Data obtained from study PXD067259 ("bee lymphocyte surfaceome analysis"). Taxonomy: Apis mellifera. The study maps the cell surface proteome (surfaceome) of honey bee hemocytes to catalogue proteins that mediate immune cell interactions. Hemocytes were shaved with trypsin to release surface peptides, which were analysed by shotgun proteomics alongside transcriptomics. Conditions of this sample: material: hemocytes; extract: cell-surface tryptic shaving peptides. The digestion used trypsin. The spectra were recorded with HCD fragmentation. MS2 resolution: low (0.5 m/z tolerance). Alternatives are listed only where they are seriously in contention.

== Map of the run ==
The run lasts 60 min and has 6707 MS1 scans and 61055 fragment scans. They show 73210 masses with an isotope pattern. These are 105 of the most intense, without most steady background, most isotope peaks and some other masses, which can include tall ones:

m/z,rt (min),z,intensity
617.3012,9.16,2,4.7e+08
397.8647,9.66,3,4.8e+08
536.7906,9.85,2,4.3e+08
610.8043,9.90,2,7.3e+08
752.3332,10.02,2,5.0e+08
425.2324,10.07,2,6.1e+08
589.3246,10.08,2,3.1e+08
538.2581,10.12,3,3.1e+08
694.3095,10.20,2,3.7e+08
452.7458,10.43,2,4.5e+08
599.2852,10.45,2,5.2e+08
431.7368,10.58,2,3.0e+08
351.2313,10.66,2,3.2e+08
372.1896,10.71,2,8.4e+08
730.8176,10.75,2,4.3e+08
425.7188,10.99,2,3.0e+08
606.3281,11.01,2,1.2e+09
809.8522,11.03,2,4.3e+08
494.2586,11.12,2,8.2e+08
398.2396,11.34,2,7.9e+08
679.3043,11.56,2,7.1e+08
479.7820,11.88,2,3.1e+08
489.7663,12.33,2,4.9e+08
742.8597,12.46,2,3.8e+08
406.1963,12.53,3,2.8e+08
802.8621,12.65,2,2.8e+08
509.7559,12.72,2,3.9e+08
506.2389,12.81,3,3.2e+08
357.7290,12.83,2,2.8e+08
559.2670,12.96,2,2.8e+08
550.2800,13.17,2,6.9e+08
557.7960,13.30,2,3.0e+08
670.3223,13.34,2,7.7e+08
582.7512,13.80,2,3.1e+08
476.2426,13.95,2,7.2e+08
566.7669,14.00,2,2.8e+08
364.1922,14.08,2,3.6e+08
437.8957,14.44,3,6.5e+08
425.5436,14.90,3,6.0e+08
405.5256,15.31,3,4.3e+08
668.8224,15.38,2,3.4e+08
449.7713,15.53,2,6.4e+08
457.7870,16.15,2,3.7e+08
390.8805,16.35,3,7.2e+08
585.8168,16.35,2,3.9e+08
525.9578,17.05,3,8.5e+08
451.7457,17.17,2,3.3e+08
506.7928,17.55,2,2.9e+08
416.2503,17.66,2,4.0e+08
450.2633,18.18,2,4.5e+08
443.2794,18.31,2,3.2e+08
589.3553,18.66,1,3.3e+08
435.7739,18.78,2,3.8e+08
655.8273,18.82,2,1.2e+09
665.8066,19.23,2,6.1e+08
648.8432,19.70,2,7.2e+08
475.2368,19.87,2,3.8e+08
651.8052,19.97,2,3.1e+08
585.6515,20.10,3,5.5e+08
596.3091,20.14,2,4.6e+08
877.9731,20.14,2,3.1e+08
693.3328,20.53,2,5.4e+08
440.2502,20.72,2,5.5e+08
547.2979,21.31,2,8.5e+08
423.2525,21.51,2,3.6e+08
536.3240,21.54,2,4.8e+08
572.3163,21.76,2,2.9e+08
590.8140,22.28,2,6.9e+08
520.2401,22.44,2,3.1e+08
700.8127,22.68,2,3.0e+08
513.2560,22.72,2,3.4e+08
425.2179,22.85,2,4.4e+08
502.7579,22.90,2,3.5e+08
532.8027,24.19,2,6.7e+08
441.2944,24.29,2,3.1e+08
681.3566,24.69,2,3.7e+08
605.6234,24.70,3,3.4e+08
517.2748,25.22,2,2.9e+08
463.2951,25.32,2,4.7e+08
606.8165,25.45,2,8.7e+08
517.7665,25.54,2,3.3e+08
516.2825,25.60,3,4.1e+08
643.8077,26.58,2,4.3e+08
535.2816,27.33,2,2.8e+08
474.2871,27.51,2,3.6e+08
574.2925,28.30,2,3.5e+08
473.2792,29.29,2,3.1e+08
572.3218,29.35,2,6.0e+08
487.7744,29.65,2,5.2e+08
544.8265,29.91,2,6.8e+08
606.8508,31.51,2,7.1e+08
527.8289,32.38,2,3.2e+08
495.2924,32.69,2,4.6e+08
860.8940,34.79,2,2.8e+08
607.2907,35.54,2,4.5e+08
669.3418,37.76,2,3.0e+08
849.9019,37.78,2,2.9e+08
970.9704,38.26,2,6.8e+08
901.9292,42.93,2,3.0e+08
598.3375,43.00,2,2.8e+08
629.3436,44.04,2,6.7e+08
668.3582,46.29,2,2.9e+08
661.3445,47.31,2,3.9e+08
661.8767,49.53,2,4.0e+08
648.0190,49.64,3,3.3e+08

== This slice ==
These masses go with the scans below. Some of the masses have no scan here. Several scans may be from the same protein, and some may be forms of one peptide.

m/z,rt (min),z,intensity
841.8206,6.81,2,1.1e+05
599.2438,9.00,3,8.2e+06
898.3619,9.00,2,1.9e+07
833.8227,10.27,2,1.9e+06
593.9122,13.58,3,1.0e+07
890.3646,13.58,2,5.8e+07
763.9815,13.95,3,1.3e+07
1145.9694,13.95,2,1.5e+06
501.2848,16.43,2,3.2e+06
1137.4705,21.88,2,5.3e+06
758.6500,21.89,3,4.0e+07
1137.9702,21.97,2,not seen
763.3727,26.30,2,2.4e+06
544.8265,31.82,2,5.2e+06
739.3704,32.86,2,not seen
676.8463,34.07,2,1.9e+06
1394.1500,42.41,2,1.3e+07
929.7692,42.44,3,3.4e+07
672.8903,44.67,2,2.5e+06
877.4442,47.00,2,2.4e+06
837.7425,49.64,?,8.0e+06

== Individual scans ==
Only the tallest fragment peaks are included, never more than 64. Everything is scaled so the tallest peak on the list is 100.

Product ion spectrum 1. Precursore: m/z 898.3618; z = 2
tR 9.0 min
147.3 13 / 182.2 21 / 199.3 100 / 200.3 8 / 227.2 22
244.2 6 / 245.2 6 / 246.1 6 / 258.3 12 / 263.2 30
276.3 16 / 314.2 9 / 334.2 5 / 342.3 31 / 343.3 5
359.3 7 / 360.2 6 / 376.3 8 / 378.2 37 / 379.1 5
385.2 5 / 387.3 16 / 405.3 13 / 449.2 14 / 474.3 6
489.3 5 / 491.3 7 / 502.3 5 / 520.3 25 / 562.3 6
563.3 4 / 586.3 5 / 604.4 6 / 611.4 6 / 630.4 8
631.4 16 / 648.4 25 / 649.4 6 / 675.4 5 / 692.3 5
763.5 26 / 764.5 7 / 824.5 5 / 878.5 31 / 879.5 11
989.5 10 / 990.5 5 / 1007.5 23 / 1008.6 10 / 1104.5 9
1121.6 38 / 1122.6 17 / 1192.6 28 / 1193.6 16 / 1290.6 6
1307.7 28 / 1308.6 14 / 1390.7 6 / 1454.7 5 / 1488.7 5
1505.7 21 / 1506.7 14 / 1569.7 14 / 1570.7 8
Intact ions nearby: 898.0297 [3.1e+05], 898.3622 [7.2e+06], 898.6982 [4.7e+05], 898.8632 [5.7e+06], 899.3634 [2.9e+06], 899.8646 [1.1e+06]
Fragment annotation:
* 199.3 = a(2)
* 1121.6 = y(9)
* 342.3 = b(3)
* 878.5 = y(7)
* 1307.7 = y(11)
* 1192.6 = y(10)
* 763.5 = y(6)
* 520.3 = y(4)
* 648.4 = y(5)
* 1007.5 = y(8)
* 227.2 = b(2)
* 1122.6 = y(9) 13C
* 631.4 = y(5)-NH3
* 276.3 = y(2)
* 387.3 = y(3)-H2O
* 1193.6 = y(10) 13C
* 1308.6 = y(11) 13C
* 1569.7 = y(13)
* 405.3 = y(3)
* 147.3 = y(1)
* 258.3 = y(2)-H2O
* 879.5 = y(7) 13C
* 989.5 = y(8)-H2O
* 1008.6 = y(8) 13C
* 1104.5 = y(9)-NH3
* 314.2 = a(3)
* 630.4 = y(5)-H2O
* 1570.7 = y(13) 13C
* 764.5 = y(6) 13C
* 604.4 = b(5)
* 649.4 = y(5) 13C
* 1290.6 = y(11)-NH3
* 489.3 = b(4)
* 502.3 = y(4)-H2O
* 1454.7 = y(12)
* 586.3 = b(5)-H2O
* 675.4 = b(6)
Proposed peptide: IIDM(+15.99)DANEDDQDEEK [0.99]
Source protein: Heat shock protein 83 (412150, A0A7M7R608)

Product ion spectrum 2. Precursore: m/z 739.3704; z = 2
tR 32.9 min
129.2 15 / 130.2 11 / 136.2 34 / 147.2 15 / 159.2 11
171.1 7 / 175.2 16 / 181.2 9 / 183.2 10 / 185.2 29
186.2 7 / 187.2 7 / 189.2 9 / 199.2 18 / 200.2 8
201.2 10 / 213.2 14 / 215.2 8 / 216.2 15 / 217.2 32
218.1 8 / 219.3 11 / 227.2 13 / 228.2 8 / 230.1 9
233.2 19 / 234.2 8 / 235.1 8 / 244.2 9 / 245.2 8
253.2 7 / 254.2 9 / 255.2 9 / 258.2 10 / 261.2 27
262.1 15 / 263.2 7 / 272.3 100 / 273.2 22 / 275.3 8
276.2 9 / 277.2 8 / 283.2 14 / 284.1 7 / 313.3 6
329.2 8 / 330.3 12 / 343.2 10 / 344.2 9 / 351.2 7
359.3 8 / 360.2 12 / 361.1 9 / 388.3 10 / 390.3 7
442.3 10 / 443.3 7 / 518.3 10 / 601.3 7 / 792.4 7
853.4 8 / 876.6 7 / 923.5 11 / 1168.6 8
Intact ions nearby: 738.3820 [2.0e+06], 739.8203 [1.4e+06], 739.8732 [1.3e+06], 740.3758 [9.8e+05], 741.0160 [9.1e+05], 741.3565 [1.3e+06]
Fragment annotation:
* 272.3 = y(2)
* 136.2 = imm. Y
* 185.2 = a(2)
* 175.2 = y(1)
* 213.2 = b(2)
* 923.5 = y(7)
* 442.3 = b(4)
* 254.2 = y(2)-H2O
* 792.4 = y(6)
Proposed peptide: IVDNIMIYEDPR [0.85] / something else [0.15]
Source protein: Transferase CAF17 homolog, mitochondrial (LOC724700, A0A7M7GXT8)

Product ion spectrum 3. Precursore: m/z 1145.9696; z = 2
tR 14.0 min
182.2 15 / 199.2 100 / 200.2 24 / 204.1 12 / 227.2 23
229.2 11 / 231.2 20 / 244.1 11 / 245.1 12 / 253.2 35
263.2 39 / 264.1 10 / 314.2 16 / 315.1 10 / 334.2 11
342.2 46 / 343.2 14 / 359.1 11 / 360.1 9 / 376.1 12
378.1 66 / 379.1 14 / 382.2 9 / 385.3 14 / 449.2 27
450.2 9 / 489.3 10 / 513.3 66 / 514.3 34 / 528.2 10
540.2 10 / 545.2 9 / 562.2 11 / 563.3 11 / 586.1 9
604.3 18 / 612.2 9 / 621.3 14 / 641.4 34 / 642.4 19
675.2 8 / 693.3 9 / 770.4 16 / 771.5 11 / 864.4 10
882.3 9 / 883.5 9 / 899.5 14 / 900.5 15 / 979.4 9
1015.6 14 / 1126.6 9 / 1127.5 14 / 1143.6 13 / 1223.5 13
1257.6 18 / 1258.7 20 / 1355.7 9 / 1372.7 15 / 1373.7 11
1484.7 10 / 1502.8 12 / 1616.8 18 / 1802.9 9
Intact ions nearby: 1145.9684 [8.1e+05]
Fragment annotation:
* 199.2 = a(2)
* 513.3 = y(4)
* 342.2 = b(3)
* 641.4 = y(5)
* 227.2 = b(2)
* 604.3 = b(5)
* 1257.6 = y(10)
* 770.4 = y(6)
* 314.2 = a(3)
* 900.5 = b(8)-H2O
* 1372.7 = y(11)
* 1015.6 = b(9)-H2O or b(17)++
* 899.5 = y(7)
* 376.1 = y(3)
* 1373.7 = y(11) 13C
* 489.3 = b(4)
* 1484.7 = y(12)-NH3
* 675.2 = b(6)
Proposed peptide: IIDM(+15.99)DANEDDQDEEKHDEL at M+1 [0.98]
Source protein: Heat shock protein 83 (412150, A0A7M7R608)

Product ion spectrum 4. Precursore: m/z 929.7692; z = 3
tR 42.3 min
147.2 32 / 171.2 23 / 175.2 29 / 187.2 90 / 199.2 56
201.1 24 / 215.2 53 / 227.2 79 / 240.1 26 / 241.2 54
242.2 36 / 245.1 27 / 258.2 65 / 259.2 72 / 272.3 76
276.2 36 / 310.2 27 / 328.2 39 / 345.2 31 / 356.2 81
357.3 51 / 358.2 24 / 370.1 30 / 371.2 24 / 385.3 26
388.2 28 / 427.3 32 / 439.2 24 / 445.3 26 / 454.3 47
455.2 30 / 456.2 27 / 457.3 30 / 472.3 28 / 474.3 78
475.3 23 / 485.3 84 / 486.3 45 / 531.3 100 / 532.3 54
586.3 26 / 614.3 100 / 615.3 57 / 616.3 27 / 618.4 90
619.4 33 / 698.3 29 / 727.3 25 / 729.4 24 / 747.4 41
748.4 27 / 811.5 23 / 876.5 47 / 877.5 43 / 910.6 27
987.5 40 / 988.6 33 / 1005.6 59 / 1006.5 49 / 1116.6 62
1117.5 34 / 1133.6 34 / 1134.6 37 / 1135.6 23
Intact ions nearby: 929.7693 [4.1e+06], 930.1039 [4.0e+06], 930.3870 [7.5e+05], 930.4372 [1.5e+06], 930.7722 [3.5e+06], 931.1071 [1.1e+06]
Fragment annotation:
* 531.3 = y(5)
* 618.4 = y(6)
* 187.2 = a(2)
* 474.3 = y(4)
* 272.3 = b(3)
* 1005.6 = y(9)
* 215.2 = b(2)
* 876.5 = y(8)
* 747.4 = y(7)
* 276.2 = y(2)
* 1133.6 = y(10)
* 619.4 = y(6) 13C
* 147.2 = y(1)
* 472.3 = b(5)
* 910.6 = b(9)-H2O
* 385.3 = b(4)
* 729.4 = y(7)-H2O
* 475.3 = y(4) 13C
* 811.5 = b(8)-H2O
Proposed peptide: TLGISLDEVPEEEEIQEEESGPTEK [0.99]
Source protein: Heat shock protein 83 (412150, A0A7M7R608)

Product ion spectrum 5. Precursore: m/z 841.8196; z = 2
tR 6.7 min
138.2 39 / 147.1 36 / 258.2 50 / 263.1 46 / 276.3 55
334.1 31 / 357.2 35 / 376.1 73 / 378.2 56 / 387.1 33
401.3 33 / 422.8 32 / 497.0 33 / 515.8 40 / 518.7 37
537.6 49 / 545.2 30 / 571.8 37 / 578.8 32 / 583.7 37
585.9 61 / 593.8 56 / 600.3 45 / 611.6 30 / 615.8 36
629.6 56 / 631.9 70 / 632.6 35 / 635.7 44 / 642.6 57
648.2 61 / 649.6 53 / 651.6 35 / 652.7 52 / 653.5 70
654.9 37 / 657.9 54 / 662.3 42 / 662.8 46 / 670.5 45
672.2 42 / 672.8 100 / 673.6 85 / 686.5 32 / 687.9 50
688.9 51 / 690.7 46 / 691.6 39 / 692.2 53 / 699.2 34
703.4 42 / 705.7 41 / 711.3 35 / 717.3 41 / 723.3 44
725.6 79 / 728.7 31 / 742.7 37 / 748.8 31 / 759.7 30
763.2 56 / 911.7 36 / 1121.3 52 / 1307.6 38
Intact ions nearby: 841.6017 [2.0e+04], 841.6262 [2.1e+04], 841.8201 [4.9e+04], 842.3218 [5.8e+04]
Against scan 1, the neutral mass is about 113.08 Da lighter. Recurring here: that scan's y(1), y(2), y(5), y(6), y(9) and y(11). Moved by the same mass: that scan's b(4) to 376.1 (b(3) here).
Fragment annotation:
* 376.1 = b(3)
* 648.2 = y(5)
* 763.2 = y(6)
* 276.3 = y(2)
* 1121.3 = y(9)
* 1307.6 = y(11)
* 147.1 = y(1)
* 545.2 = b(5)-NH3
Proposed peptide: IDM(+15.99)DANEDDQDEEK [0.80] / something else [0.20]
Source protein: Heat shock protein 83 (412150, A0A7M7R608), if the peptide is right

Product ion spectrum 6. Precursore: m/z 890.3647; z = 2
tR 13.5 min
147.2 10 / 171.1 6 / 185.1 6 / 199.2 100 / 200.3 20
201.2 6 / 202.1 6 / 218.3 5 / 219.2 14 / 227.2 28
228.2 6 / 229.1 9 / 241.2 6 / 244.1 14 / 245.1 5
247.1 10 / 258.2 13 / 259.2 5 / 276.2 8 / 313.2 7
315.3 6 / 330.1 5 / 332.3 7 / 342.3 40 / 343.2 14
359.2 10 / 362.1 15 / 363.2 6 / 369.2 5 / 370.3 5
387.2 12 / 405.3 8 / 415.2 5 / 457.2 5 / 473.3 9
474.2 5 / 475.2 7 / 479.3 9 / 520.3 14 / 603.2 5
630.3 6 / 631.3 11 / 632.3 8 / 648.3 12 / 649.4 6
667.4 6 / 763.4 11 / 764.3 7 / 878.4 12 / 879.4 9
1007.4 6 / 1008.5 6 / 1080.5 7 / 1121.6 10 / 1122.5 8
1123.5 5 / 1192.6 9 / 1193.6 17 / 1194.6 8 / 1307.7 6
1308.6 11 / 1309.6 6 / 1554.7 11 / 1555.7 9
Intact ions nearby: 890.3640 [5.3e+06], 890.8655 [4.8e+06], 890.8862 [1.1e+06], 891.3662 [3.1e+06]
Relative to scan 1, the neutral mass is about 15.99 Da lighter. The peaks in common include scan 1's y(4), y(5), y(6), y(7), y(8), y(9), y(10) and y(11). Moved by the same mass: that scan's b(4) to 473.3.
Fragment annotation:
* 199.2 = a(2)
* 342.3 = b(3)
* 227.2 = b(2)
* 520.3 = y(4)
* 258.2 = y(2)-H2O
* 878.4 = y(7)
* 387.2 = y(3)-H2O
* 648.3 = y(5)
* 763.4 = y(6)
* 631.3 = y(5)-NH3 or a(6)
* 147.2 = y(1)
* 1121.6 = y(9)
* 1192.6 = y(10)
* 473.3 = b(4)
* 1122.5 = y(9) 13C
* 276.2 = y(2)
* 405.3 = y(3)
* 764.3 = y(6) 13C
* 1007.4 = y(8)
* 1307.7 = y(11)
* 649.4 = y(5) 13C
* 630.3 = y(5)-H2O
Proposed peptide: IIDMDANEDDQDEEK [0.99]
Source protein: Heat shock protein 83 (412150, A0A7M7R608)

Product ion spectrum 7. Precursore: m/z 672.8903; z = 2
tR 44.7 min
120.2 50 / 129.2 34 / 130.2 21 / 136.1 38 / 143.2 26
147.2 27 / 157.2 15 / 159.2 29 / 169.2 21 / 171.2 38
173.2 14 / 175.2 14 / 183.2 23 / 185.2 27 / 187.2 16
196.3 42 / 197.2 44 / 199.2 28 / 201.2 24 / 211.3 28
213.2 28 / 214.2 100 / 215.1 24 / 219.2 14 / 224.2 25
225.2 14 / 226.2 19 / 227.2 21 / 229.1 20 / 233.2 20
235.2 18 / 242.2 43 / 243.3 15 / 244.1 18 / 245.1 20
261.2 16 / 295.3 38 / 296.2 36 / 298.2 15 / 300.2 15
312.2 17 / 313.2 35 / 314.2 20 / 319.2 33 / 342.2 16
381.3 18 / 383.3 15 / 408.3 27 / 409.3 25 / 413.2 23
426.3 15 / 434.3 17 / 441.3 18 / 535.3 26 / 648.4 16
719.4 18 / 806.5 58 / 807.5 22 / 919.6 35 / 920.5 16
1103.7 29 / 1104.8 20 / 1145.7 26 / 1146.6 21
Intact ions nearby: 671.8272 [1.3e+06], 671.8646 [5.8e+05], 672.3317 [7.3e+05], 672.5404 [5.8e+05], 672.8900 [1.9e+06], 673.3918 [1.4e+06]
Fragment annotation:
* 214.2 = a(2)
* 806.5 = y(8)
* 242.2 = b(2)
* 295.3 = b(3)-H2O
* 313.2 = b(3)
* 919.6 = y(9)
* 129.2 = y(1)-H2O
* 319.2 = y(3)
* 1103.7 = y(11)
* 147.2 = y(1)
* 408.3 = b(4)-H2O
* 535.3 = y(5)
* 224.2 = b(2)-H2O
* 201.2 = y(2)-NH3
* 807.5 = y(8) 13C
* 1104.8 = y(11) 13C
* 719.4 = y(7)
* 434.3 = y(4)
* 920.5 = y(9) 13C
* 648.4 = y(6)
* 426.3 = b(4)
Proposed peptide: QIALISALTDTAK [0.99]
Source protein: Chitinase domain-containing protein 1 (LOC552683, A0A7M7MQW1)

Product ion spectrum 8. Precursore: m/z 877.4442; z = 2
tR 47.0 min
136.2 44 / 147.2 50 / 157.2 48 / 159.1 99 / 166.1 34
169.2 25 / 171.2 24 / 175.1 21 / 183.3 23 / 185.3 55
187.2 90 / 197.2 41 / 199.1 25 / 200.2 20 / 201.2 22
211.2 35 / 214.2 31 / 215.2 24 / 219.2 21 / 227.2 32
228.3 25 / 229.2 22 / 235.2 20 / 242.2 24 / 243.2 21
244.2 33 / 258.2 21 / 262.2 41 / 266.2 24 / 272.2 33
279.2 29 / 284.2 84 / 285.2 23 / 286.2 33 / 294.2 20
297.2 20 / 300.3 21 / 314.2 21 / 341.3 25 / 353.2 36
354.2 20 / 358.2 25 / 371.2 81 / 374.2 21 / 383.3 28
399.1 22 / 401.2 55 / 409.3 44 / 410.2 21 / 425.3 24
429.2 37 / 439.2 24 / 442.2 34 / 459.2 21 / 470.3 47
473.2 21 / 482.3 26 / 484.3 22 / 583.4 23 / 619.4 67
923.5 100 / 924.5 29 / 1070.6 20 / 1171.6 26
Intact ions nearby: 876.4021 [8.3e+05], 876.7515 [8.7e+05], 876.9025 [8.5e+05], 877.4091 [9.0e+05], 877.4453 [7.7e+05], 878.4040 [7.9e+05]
Fragment annotation:
* 923.5 = y(9)
* 159.1 = imm. W
* 284.2 = b(3)
* 185.3 = b(2)
* 147.2 = y(1)
* 157.2 = a(2)
* 470.3 = b(4)
* 924.5 = y(9) 13C
* 1171.6 = y(11)
* 482.3 = y(4)
* 266.2 = b(3)-H2O
* 583.4 = b(5)
* 1070.6 = y(10)
* 294.2 = y(2)
Proposed peptide: SPVWLTFPEGSASTFK [0.99]
Source protein: Chitinase domain-containing protein 1 (LOC552683, A0A7M7MQW1)

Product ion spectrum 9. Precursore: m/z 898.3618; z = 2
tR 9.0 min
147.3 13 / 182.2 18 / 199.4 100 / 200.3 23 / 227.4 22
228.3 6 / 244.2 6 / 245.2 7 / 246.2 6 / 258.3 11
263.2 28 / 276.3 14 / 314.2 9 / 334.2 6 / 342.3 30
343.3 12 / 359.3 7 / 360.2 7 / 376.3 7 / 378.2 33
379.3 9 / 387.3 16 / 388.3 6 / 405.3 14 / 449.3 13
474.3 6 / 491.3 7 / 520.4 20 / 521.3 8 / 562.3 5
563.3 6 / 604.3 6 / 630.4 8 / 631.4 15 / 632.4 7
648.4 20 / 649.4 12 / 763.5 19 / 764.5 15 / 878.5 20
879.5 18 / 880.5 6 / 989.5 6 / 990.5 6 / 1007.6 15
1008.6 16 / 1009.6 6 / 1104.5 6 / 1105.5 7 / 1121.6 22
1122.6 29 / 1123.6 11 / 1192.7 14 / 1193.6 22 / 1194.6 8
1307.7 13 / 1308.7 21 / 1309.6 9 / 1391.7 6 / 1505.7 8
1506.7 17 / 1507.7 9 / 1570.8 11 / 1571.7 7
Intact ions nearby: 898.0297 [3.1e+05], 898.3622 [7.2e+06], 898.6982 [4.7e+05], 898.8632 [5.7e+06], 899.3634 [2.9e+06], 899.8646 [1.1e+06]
The same precursor as scan 1 and at about the same time. The peaks in common include that scan's y(4), y(5), y(6), y(7), y(8), y(9), y(10) and y(11).
Fragment annotation:
* 199.4 = a(2)
* 342.3 = b(3)
* 1121.6 = y(9)
* 227.4 = b(2)
* 878.5 = y(7)
* 648.4 = y(5)
* 520.4 = y(4)
* 763.5 = y(6)
* 387.3 = y(3)-H2O
* 631.4 = y(5)-NH3
* 1007.6 = y(8)
* 276.3 = y(2)
* 1192.7 = y(10)
* 405.3 = y(3)
* 1307.7 = y(11)
* 147.3 = y(1)
* 258.3 = y(2)-H2O
* 314.2 = a(3)
* 521.3 = y(4) 13C
* 630.4 = y(5)-H2O
* 632.4 = y(5)-NH3 13C
* 990.5 = y(8)-NH3
* 1104.5 = y(9)-NH3
* 989.5 = y(8)-H2O
* 604.3 = b(5)
* 1391.7 = b(12)
Proposed peptide: IIDM(+15.99)DANEDDQDEEK [0.99]
Source protein: Heat shock protein 83 (412150, A0A7M7R608)

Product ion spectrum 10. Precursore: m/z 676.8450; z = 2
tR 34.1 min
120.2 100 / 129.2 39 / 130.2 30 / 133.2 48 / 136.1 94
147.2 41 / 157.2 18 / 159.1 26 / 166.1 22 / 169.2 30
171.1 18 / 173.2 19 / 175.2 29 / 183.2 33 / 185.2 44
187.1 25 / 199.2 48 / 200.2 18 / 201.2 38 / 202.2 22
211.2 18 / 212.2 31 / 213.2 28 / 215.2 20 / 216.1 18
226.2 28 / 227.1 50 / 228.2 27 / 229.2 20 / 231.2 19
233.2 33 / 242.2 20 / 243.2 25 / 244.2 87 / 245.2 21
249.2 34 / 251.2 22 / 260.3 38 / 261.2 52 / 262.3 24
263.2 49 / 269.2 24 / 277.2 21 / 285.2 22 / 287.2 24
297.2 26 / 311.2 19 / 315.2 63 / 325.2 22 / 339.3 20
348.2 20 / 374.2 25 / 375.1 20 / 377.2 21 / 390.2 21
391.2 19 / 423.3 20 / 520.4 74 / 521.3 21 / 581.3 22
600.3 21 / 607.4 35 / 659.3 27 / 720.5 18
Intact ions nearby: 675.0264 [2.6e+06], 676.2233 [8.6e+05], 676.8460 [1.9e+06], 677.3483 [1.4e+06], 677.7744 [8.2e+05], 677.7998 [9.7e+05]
Fragment annotation:
* 120.2 = imm. F
* 136.1 = imm. Y
* 244.2 = b(2)
* 520.4 = y(4)
* 227.1 = b(2)-NH3
* 147.2 = y(1)
* 129.2 = y(1)-H2O
* 260.3 = y(2)
* 607.4 = y(5)
* 226.2 = b(2)-H2O
* 374.2 = b(3)-NH3
* 521.3 = y(4) 13C
* 242.2 = y(2)-H2O
* 423.3 = y(3)
* 720.5 = y(6)
Proposed peptide: DQFNQLSPYLK [0.99]
Source protein: Chitinase domain-containing protein 1 (LOC552683, A0A7M7MQW1)

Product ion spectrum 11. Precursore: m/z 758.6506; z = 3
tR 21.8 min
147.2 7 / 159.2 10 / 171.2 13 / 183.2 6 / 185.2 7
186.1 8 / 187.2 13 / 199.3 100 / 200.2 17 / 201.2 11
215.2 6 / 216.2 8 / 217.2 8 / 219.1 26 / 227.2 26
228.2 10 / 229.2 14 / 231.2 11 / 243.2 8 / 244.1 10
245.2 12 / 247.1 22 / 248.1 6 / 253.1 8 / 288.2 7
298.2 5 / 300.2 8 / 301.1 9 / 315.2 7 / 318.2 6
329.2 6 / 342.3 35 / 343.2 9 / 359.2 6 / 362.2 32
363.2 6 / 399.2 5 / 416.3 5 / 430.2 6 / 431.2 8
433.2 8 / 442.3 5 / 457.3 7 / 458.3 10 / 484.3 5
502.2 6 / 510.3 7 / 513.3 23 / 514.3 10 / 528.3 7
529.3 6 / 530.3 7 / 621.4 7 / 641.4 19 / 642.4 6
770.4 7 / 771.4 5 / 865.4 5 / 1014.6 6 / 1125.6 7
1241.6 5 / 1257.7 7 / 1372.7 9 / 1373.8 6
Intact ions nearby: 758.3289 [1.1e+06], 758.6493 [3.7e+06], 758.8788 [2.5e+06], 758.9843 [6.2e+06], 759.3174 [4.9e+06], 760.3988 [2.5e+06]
Relative to scan 6, the neutral mass is about 494.22 Da heavier. Shared peaks include that scan's b(2) and b(3). Shifted by that mass: scan 6's y(1) to 641.4 (y(5) here), y(2) to 770.4 (y(6) here), y(4) to 1014.6 (y(8) here), y(6) to 1257.7 (y(10) here), y(7) to 1372.7 (y(11) here).
Fragment annotation:
* 199.3 = a(2)
* 342.3 = b(3)
* 227.2 = b(2)
* 513.3 = y(4)
* 641.4 = y(5)
* 514.3 = y(4) 13C
* 244.1 = y(2)-NH3
* 458.3 = y(11)+++
* 1372.7 = y(11)
* 243.2 = y(2)-H2O
* 770.4 = y(6)
* 1257.7 = y(10)
* 642.4 = y(5) 13C
* 1373.8 = y(11) 13C
* 1014.6 = y(8)
Proposed peptide: IIDMDANEDDQDEEKHDEL [0.90]
Source protein: Heat shock protein 83 (412150, A0A7M7R608)

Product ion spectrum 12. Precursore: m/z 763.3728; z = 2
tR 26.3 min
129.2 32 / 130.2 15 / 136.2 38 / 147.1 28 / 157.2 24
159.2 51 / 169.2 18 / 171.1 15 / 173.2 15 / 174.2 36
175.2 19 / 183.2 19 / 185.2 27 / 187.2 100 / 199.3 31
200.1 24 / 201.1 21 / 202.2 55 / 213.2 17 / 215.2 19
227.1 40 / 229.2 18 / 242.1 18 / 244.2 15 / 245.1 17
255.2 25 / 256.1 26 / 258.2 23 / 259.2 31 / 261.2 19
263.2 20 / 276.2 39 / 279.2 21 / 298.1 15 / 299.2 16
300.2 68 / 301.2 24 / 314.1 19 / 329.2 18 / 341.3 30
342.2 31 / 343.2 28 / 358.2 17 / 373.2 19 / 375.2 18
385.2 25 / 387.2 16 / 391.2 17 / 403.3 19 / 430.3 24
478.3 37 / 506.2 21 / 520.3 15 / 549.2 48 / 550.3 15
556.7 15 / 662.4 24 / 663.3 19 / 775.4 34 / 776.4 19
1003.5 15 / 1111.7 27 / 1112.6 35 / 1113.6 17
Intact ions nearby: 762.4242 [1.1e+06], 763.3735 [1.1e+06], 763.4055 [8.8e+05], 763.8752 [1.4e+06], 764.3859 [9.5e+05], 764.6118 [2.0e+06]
Fragment annotation:
* 202.2 = b(2)
* 549.2 = y(5)
* 276.2 = y(2)
* 136.2 = imm. Y
* 478.3 = y(4)
* 174.2 = a(2)
* 775.4 = y(7)
* 129.2 = y(1)-H2O
* 342.2 = b(4)-H2O
* 259.2 = b(3)
* 147.1 = y(1)
* 185.2 = b(2)-NH3
* 662.4 = y(6)
* 258.2 = y(2)-H2O
* 506.2 = b(5)-NH3
* 373.2 = y(3)-H2O
* 776.4 = y(7) 13C
* 242.1 = b(3)-NH3
* 391.2 = y(3)
* 550.3 = y(5) 13C
* 1003.5 = y(9)
Proposed peptide: NSGTYDIIIASDEK [0.99]
Source protein: RNA helicase (408371, A0A7M7R2N3)

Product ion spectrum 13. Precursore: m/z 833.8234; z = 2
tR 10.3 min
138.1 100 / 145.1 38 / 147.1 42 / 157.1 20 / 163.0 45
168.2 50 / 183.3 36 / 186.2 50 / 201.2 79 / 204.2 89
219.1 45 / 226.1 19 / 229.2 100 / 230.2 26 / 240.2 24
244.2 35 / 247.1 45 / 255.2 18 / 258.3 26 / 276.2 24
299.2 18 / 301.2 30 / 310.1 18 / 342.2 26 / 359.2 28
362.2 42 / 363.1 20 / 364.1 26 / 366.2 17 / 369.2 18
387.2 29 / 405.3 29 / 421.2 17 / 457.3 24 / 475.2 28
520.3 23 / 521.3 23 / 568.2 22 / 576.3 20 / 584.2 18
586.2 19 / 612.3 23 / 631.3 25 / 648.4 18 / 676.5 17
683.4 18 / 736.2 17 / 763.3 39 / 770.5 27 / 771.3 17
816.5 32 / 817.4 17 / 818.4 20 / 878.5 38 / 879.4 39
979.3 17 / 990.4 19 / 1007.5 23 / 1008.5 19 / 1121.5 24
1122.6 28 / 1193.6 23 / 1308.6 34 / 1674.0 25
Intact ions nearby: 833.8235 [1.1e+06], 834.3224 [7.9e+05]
Against scan 6, the neutral mass is about 113.08 Da lighter. The peaks in common include that scan's y(2), y(3), y(4), y(5), y(6), y(7), y(8) and y(9). Shifted by that mass: that scan's b(3) to 229.2 (b(2) here).
Fragment annotation:
* 229.2 = b(2)
* 201.2 = a(2)
* 147.1 = y(1)
* 763.3 = y(6)
* 878.5 = y(7)
* 387.2 = y(3)-H2O
* 405.3 = y(3)
* 475.2 = b(4)
* 342.2 = b(3)-H2O
* 631.3 = y(5)-NH3
* 1121.5 = y(9)
* 276.2 = y(2)
* 457.3 = b(4)-H2O
* 1007.5 = y(8)
* 520.3 = y(4)
* 990.4 = y(8)-NH3
* 648.4 = y(5)
Proposed peptide: IDMDANEDDQDEEK [0.99]
Source protein: Heat shock protein 83 (412150, A0A7M7R608)

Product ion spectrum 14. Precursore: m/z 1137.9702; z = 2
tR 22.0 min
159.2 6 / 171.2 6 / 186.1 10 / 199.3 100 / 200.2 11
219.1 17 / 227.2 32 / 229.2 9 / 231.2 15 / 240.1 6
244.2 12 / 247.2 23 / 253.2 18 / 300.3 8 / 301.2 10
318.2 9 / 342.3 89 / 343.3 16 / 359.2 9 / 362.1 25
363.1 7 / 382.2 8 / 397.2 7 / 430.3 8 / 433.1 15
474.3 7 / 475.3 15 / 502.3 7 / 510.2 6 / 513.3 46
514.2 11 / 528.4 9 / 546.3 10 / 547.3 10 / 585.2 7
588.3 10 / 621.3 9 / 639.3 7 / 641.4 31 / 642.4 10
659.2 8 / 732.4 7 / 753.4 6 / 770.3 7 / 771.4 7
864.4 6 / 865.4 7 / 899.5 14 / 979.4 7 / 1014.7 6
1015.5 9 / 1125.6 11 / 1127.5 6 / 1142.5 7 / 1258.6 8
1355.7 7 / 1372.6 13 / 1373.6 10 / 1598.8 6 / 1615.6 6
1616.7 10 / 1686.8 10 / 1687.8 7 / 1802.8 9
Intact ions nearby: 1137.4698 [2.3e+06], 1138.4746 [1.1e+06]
Fragment annotation:
* 199.3 = a(2)
* 342.3 = b(3)
* 513.3 = y(4)
* 227.2 = b(2)
* 641.4 = y(5)
* 899.5 = y(7)
* 1372.6 = y(11)
* 244.2 = y(2)-NH3
* 1125.6 = y(9)-NH3
* 514.2 = y(4) 13C
* 1373.6 = y(11) 13C
* 642.4 = y(5) 13C
* 1686.8 = y(14)
* 588.3 = b(5)
* 359.2 = y(3)-NH3
* 1015.5 = y(17)-H2O++
* 659.2 = b(6)
* 770.3 = y(6)
* 1142.5 = y(9)
* 1687.8 = y(14) 13C
* 1355.7 = y(11)-NH3
* 753.4 = y(6)-NH3
* 1598.8 = y(13)-NH3
Proposed peptide: IIDMDANEDDQDEEKHDEL at M+1 [0.98]
Source protein: Heat shock protein 83 (412150, A0A7M7R608)

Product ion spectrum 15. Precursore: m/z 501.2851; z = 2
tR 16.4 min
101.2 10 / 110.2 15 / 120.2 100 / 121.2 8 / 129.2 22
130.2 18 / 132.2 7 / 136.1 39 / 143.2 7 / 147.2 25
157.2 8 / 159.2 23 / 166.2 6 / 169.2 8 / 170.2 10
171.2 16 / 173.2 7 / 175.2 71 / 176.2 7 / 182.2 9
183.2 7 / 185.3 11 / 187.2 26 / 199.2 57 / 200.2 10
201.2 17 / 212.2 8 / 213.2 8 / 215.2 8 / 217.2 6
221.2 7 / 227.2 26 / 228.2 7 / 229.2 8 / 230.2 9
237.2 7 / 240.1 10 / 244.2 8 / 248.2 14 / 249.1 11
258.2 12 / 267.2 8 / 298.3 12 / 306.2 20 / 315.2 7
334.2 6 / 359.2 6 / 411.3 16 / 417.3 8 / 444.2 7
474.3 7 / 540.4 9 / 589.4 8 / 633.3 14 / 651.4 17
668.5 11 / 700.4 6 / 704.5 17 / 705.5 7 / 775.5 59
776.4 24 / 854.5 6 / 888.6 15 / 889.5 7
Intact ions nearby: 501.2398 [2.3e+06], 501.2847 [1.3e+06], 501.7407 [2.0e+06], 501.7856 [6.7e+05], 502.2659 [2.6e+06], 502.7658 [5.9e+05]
Fragment annotation:
* 175.2 = y(1)
* 775.5 = y(7)
* 199.2 = a(2)
* 227.2 = b(2)
* 776.4 = y(7) 13C
* 704.5 = y(6)
* 888.6 = y(8)
* 633.3 = y(5)
* 298.3 = b(3)
* 417.3 = y(3)
* 157.2 = y(1)-H2O
* 889.5 = y(8) 13C
* 705.5 = y(6) 13C
Proposed peptide: ILAASEIER [0.90]
Source protein: Transferase CAF17 homolog, mitochondrial (LOC724700, A0A7M7GXT8)

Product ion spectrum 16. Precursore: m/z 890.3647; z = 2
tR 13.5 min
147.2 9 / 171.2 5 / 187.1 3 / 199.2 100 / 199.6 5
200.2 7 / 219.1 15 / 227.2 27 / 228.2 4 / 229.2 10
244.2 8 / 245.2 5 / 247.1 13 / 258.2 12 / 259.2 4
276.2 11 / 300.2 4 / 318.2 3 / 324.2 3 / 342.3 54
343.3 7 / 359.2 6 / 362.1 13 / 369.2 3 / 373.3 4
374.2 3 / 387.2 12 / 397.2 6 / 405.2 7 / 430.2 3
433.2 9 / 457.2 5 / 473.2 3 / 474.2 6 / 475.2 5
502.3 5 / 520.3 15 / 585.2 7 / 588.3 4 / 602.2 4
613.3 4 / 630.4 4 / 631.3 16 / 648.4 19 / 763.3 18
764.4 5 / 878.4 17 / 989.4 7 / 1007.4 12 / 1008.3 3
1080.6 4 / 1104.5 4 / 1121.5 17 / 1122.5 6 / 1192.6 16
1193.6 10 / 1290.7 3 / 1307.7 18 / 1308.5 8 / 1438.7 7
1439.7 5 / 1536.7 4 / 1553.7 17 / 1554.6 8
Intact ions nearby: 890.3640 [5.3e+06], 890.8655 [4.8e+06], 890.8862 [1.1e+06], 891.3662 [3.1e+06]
Same precursor as scan 6 and at about the same time. The peaks in common include scan 6's y(4), y(5), y(6), y(7), y(8), y(9), y(10) and y(11).
Fragment annotation:
* 199.2 = a(2)
* 342.3 = b(3)
* 227.2 = b(2)
* 648.4 = y(5)
* 763.3 = y(6)
* 1307.7 = y(11)
* 1553.7 = y(13)
* 1121.5 = y(9)
* 878.4 = y(7)
* 1192.6 = y(10)
* 631.3 = y(5)-NH3 or a(6)
* 520.3 = y(4)
* 1007.4 = y(8)
* 387.2 = y(3)-H2O
* 258.2 = y(2)-H2O
* 276.2 = y(2)
* 1193.6 = y(10) 13C
* 147.2 = y(1)
* 1308.5 = y(11) 13C
* 1554.6 = y(13) 13C
* 405.2 = y(3)
* 1438.7 = y(12)
* 989.4 = y(8)-H2O
* 1122.5 = y(9) 13C
* 764.4 = y(6) 13C
* 1439.7 = y(12) 13C
* 502.3 = y(4)-H2O
* 1536.7 = y(13)-NH3
* 588.3 = b(5)
* 630.4 = y(5)-H2O
* 324.2 = b(3)-H2O
* 1290.7 = y(11)-NH3
* 1008.3 = y(8) 13C
* 473.2 = b(4)
Proposed peptide: IIDMDANEDDQDEEK [0.99]
Source protein: Heat shock protein 83 (412150, A0A7M7R608)

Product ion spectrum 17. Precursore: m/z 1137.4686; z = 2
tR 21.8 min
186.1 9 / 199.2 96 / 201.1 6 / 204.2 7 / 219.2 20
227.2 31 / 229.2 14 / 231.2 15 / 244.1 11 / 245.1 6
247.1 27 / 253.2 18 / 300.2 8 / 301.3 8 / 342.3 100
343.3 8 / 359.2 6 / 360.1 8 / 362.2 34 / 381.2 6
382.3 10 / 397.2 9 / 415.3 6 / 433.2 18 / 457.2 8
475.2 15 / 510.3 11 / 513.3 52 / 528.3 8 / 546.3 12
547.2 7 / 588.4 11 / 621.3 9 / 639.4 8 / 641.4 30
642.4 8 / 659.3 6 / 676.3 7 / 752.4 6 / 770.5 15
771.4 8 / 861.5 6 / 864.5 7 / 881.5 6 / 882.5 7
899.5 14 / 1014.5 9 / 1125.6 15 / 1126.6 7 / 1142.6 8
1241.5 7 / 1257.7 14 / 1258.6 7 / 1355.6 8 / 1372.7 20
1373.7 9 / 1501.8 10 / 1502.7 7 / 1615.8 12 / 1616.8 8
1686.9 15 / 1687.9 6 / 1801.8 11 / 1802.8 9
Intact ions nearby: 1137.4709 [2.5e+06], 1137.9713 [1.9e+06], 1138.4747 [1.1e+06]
The same neutral mass as scan 11, in a different charge state and at about the same time. Recurring here: that scan's b(2), b(3), y(4), y(5), y(6), y(8), y(10) and y(11).
Fragment annotation:
* 342.3 = b(3)
* 199.2 = a(2)
* 513.3 = y(4)
* 227.2 = b(2)
* 641.4 = y(5)
* 1372.7 = y(11)
* 1125.6 = y(9)-NH3
* 770.5 = y(6)
* 1686.9 = y(14)
* 899.5 = y(7)
* 1257.7 = y(10)
* 1615.8 = y(13)
* 588.4 = b(5)
* 1801.8 = y(15)
* 1501.8 = y(12)
* 1373.7 = y(11) 13C
* 1014.5 = y(8)
* 1802.8 = y(15) 13C
* 642.4 = y(5) 13C
* 1142.6 = y(9)
* 771.4 = y(6) 13C
* 1355.6 = y(11)-NH3
* 882.5 = y(7)-NH3
* 1258.6 = y(10) 13C
* 1126.6 = y(9)-NH3 13C
* 1502.7 = y(12) 13C
* 1687.9 = y(14) 13C
* 752.4 = y(6)-H2O
* 359.2 = y(3)-NH3
* 659.3 = b(6)
Proposed peptide: IIDMDANEDDQDEEKHDEL [0.98]
Source protein: Heat shock protein 83 (412150, A0A7M7R608)

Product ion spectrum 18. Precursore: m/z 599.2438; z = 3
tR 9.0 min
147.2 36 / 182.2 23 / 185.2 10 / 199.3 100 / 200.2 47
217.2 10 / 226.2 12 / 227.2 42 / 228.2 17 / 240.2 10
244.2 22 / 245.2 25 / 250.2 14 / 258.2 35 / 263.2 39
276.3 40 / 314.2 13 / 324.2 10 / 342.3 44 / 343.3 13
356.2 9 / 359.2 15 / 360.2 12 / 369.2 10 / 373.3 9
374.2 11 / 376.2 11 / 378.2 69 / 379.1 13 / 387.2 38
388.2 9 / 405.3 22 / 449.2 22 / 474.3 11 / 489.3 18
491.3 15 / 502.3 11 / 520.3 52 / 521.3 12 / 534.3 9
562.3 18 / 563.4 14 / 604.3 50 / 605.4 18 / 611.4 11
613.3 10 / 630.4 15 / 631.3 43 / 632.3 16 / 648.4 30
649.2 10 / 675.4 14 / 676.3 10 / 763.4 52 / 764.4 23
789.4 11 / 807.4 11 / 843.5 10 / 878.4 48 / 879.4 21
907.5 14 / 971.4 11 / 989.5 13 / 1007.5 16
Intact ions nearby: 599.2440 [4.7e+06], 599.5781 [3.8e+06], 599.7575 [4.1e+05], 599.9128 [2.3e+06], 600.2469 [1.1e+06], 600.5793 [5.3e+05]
The same neutral mass as scan 1, in a different charge state and at about the same time. Shared peaks include scan 1's y(1), y(2), y(3), y(4), y(5), y(6), y(7) and y(8).
Fragment annotation:
* 199.3 = a(2)
* 520.3 = y(4)
* 763.4 = y(6)
* 604.3 = b(5)
* 878.4 = y(7)
* 342.3 = b(3)
* 631.3 = y(5)-NH3
* 227.2 = b(2)
* 276.3 = y(2)
* 147.2 = y(1)
* 258.2 = y(2)-H2O
* 648.4 = y(5)
* 764.4 = y(6) 13C
* 405.3 = y(3)
* 879.4 = y(7) 13C
* 489.3 = b(4)
* 605.4 = b(5) 13C
* 1007.5 = y(8)
* 632.3 = y(5)-NH3 13C
* 675.4 = b(6)
* 314.2 = a(3)
* 521.3 = y(4) 13C
* 789.4 = b(7)
* 502.3 = y(4)-H2O
* 649.2 = y(5) 13C
Proposed peptide: IIDM(+15.99)DANEDDQDEEK [0.99]
Source protein: Heat shock protein 83 (412150, A0A7M7R608)

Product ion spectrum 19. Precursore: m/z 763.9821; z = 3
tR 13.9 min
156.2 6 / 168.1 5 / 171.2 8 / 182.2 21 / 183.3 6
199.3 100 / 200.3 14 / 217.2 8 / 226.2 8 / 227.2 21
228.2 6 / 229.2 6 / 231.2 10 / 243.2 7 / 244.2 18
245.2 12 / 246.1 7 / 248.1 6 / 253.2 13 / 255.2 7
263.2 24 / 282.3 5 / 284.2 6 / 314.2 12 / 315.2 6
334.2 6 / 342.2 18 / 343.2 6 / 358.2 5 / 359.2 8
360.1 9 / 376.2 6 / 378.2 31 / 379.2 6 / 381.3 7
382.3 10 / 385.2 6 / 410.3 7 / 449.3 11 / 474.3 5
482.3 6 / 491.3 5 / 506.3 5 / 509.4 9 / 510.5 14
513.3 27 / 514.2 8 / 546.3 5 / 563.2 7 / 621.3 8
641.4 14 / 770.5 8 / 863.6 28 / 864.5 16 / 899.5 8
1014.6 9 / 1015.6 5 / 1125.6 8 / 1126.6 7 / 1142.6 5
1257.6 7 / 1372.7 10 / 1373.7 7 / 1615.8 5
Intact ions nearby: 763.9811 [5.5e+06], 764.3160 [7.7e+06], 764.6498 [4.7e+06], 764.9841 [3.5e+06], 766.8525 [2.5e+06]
Relative to scan 11, this peptide measures about 15.99 Da heavier. Shared peaks include scan 11's b(2), b(3), y(4), y(5), y(6), y(8), y(10) and y(11).
Fragment annotation:
* 199.3 = a(2)
* 513.3 = y(4)
* 227.2 = b(2)
* 244.2 = y(2)-NH3
* 342.2 = b(3)
* 641.4 = y(5)
* 314.2 = a(3)
* 1372.7 = y(11)
* 1014.6 = y(8)
* 1125.6 = y(9)-NH3
* 514.2 = y(4) 13C
* 899.5 = y(7)
* 770.5 = y(6)
* 243.2 = y(2)-H2O
* 1373.7 = y(11) 13C
* 1126.6 = y(9)-NH3 13C
* 1257.6 = y(10)
* 376.2 = y(3)
* 1142.6 = y(9)
* 358.2 = y(3)-H2O
* 1615.8 = y(13)
Proposed peptide: IIDM(+15.99)DANEDDQDEEKHDEL [0.99]
Source protein: Heat shock protein 83 (412150, A0A7M7R608)

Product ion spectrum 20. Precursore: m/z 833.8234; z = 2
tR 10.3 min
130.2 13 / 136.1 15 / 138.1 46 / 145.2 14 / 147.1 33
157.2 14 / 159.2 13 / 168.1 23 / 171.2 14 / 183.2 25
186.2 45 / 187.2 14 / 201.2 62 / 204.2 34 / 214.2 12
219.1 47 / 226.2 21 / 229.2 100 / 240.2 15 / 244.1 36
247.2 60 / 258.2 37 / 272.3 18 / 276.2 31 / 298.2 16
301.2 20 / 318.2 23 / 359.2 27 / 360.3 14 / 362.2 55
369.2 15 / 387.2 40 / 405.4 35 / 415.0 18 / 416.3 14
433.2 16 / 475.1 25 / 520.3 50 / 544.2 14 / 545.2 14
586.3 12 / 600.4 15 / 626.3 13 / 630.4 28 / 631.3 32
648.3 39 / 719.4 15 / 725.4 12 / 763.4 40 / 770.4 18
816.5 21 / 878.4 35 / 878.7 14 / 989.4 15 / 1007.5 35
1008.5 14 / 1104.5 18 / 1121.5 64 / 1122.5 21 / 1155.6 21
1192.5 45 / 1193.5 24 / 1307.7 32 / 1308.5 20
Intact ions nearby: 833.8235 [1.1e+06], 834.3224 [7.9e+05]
Same precursor as scan 13 and at about the same time. Recurring here: scan 13's y(2), y(3), y(4), y(5), y(6), y(7), y(8) and y(9).
Fragment annotation:
* 229.2 = b(2)
* 1121.5 = y(9)
* 201.2 = a(2)
* 520.3 = y(4)
* 1192.5 = y(10)
* 763.4 = y(6)
* 387.2 = y(3)-H2O
* 648.3 = y(5)
* 258.2 = y(2)-H2O
* 1007.5 = y(8)
* 405.4 = y(3)
* 878.4 = y(7)
* 147.1 = y(1)
* 631.3 = y(5)-NH3
* 1307.7 = y(11)
* 276.2 = y(2)
* 630.4 = y(5)-H2O
* 475.1 = b(4)
* 1193.5 = y(10) 13C
* 1122.5 = y(9) 13C
* 1308.5 = y(11) 13C
* 1104.5 = y(9)-NH3
* 1008.5 = y(8) 13C
Proposed peptide: IDMDANEDDQDEEK [0.99]
Source protein: Heat shock protein 83 (412150, A0A7M7R608)

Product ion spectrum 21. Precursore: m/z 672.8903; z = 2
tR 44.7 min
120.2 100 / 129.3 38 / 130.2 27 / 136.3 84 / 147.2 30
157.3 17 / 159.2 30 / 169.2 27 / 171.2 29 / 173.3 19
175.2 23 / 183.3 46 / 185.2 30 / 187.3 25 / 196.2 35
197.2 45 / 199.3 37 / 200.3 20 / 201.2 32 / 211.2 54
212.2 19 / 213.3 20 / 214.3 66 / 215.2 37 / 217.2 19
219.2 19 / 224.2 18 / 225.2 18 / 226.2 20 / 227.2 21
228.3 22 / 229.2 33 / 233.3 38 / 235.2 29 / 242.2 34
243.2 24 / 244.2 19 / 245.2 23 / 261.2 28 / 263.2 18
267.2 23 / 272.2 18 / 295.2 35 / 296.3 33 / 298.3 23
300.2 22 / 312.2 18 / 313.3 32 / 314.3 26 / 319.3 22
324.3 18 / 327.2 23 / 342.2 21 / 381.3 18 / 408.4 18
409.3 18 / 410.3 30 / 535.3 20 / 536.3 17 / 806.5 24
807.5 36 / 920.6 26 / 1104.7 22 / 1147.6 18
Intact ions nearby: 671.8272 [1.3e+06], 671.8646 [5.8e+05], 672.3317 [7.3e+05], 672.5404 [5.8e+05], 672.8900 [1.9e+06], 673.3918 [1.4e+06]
Same precursor as scan 7 and at about the same time. The peaks in common include that scan's b(2), b(3), y(1), y(3), y(5) and y(8).
Fragment annotation:
* 214.3 = a(2)
* 129.3 = y(1)-H2O
* 295.2 = b(3)-H2O
* 242.2 = b(2)
* 313.3 = b(3)
* 147.2 = y(1)
* 806.5 = y(8)
* 319.3 = y(3)
* 535.3 = y(5)
* 408.4 = b(4)-H2O
* 225.2 = b(2)-NH3
* 224.2 = b(2)-H2O
Proposed peptide: QIALISALTDTAK [0.99]
Source protein: Chitinase domain-containing protein 1 (LOC552683, A0A7M7MQW1)

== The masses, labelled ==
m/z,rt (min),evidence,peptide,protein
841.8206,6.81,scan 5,IDM(+15.99)DANEDDQDEEK (uncertain),"Heat shock protein 83 (A0A7M7R608), if the peptide is right"
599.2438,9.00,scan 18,IIDM(+15.99)DANEDDQDEEK,Heat shock protein 83 (A0A7M7R608)
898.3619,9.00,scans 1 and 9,IIDM(+15.99)DANEDDQDEEK,Heat shock protein 83 (A0A7M7R608)
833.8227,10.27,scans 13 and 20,IDMDANEDDQDEEK,Heat shock protein 83 (A0A7M7R608)
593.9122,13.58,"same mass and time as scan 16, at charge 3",IIDMDANEDDQDEEK,Heat shock protein 83 (A0A7M7R608)
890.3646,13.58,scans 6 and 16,IIDMDANEDDQDEEK,Heat shock protein 83 (A0A7M7R608)
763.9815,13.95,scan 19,IIDM(+15.99)DANEDDQDEEKHDEL,Heat shock protein 83 (A0A7M7R608)
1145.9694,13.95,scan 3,IIDM(+15.99)DANEDDQDEEKHDEL at M+1,Heat shock protein 83 (A0A7M7R608)
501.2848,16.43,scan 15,ILAASEIER,"Transferase CAF17 homolog, mitochondrial (A0A7M7GXT8)"
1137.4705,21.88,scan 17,IIDMDANEDDQDEEKHDEL,Heat shock protein 83 (A0A7M7R608)
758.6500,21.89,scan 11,IIDMDANEDDQDEEKHDEL,Heat shock protein 83 (A0A7M7R608)
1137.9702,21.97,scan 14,IIDMDANEDDQDEEKHDEL at M+1,Heat shock protein 83 (A0A7M7R608)
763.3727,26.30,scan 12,NSGTYDIIIASDEK,RNA helicase (A0A7M7R2N3)
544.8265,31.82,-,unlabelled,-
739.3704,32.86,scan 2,IVDNIMIYEDPR,"Transferase CAF17 homolog, mitochondrial (A0A7M7GXT8)"
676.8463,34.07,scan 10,DQFNQLSPYLK,Chitinase domain-containing protein 1 (A0A7M7MQW1)
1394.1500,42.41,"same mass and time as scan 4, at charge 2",TLGISLDEVPEEEEIQEEESGPTEK,Heat shock protein 83 (A0A7M7R608)
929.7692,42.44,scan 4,TLGISLDEVPEEEEIQEEESGPTEK,Heat shock protein 83 (A0A7M7R608)
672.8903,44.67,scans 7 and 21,QIALISALTDTAK,Chitinase domain-containing protein 1 (A0A7M7MQW1)
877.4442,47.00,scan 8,SPVWLTFPEGSASTFK,Chitinase domain-containing protein 1 (A0A7M7MQW1)
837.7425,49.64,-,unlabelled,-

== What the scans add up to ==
- Scans 1, 3, 4, 6, 9, 11, 13, 14, 16, 17, 18, 19 and 20: 4 peptides of Heat shock protein 83 (412150, A0A7M7R608). These scans cover residues 750-774 and 780-798 of its 798 residues. Scan 5 may belong here too.
- Scans 2 and 15: 2 peptides of Transferase CAF17 homolog, mitochondrial (LOC724700, A0A7M7GXT8). These scans cover residues 181-192 and 200-208 of its 371 residues.
- Scans 7, 8, 10 and 21: 3 peptides of Chitinase domain-containing protein 1 (LOC552683, A0A7M7MQW1). These scans cover residues 108-123, 173-185 and 246-256 of its 393 residues.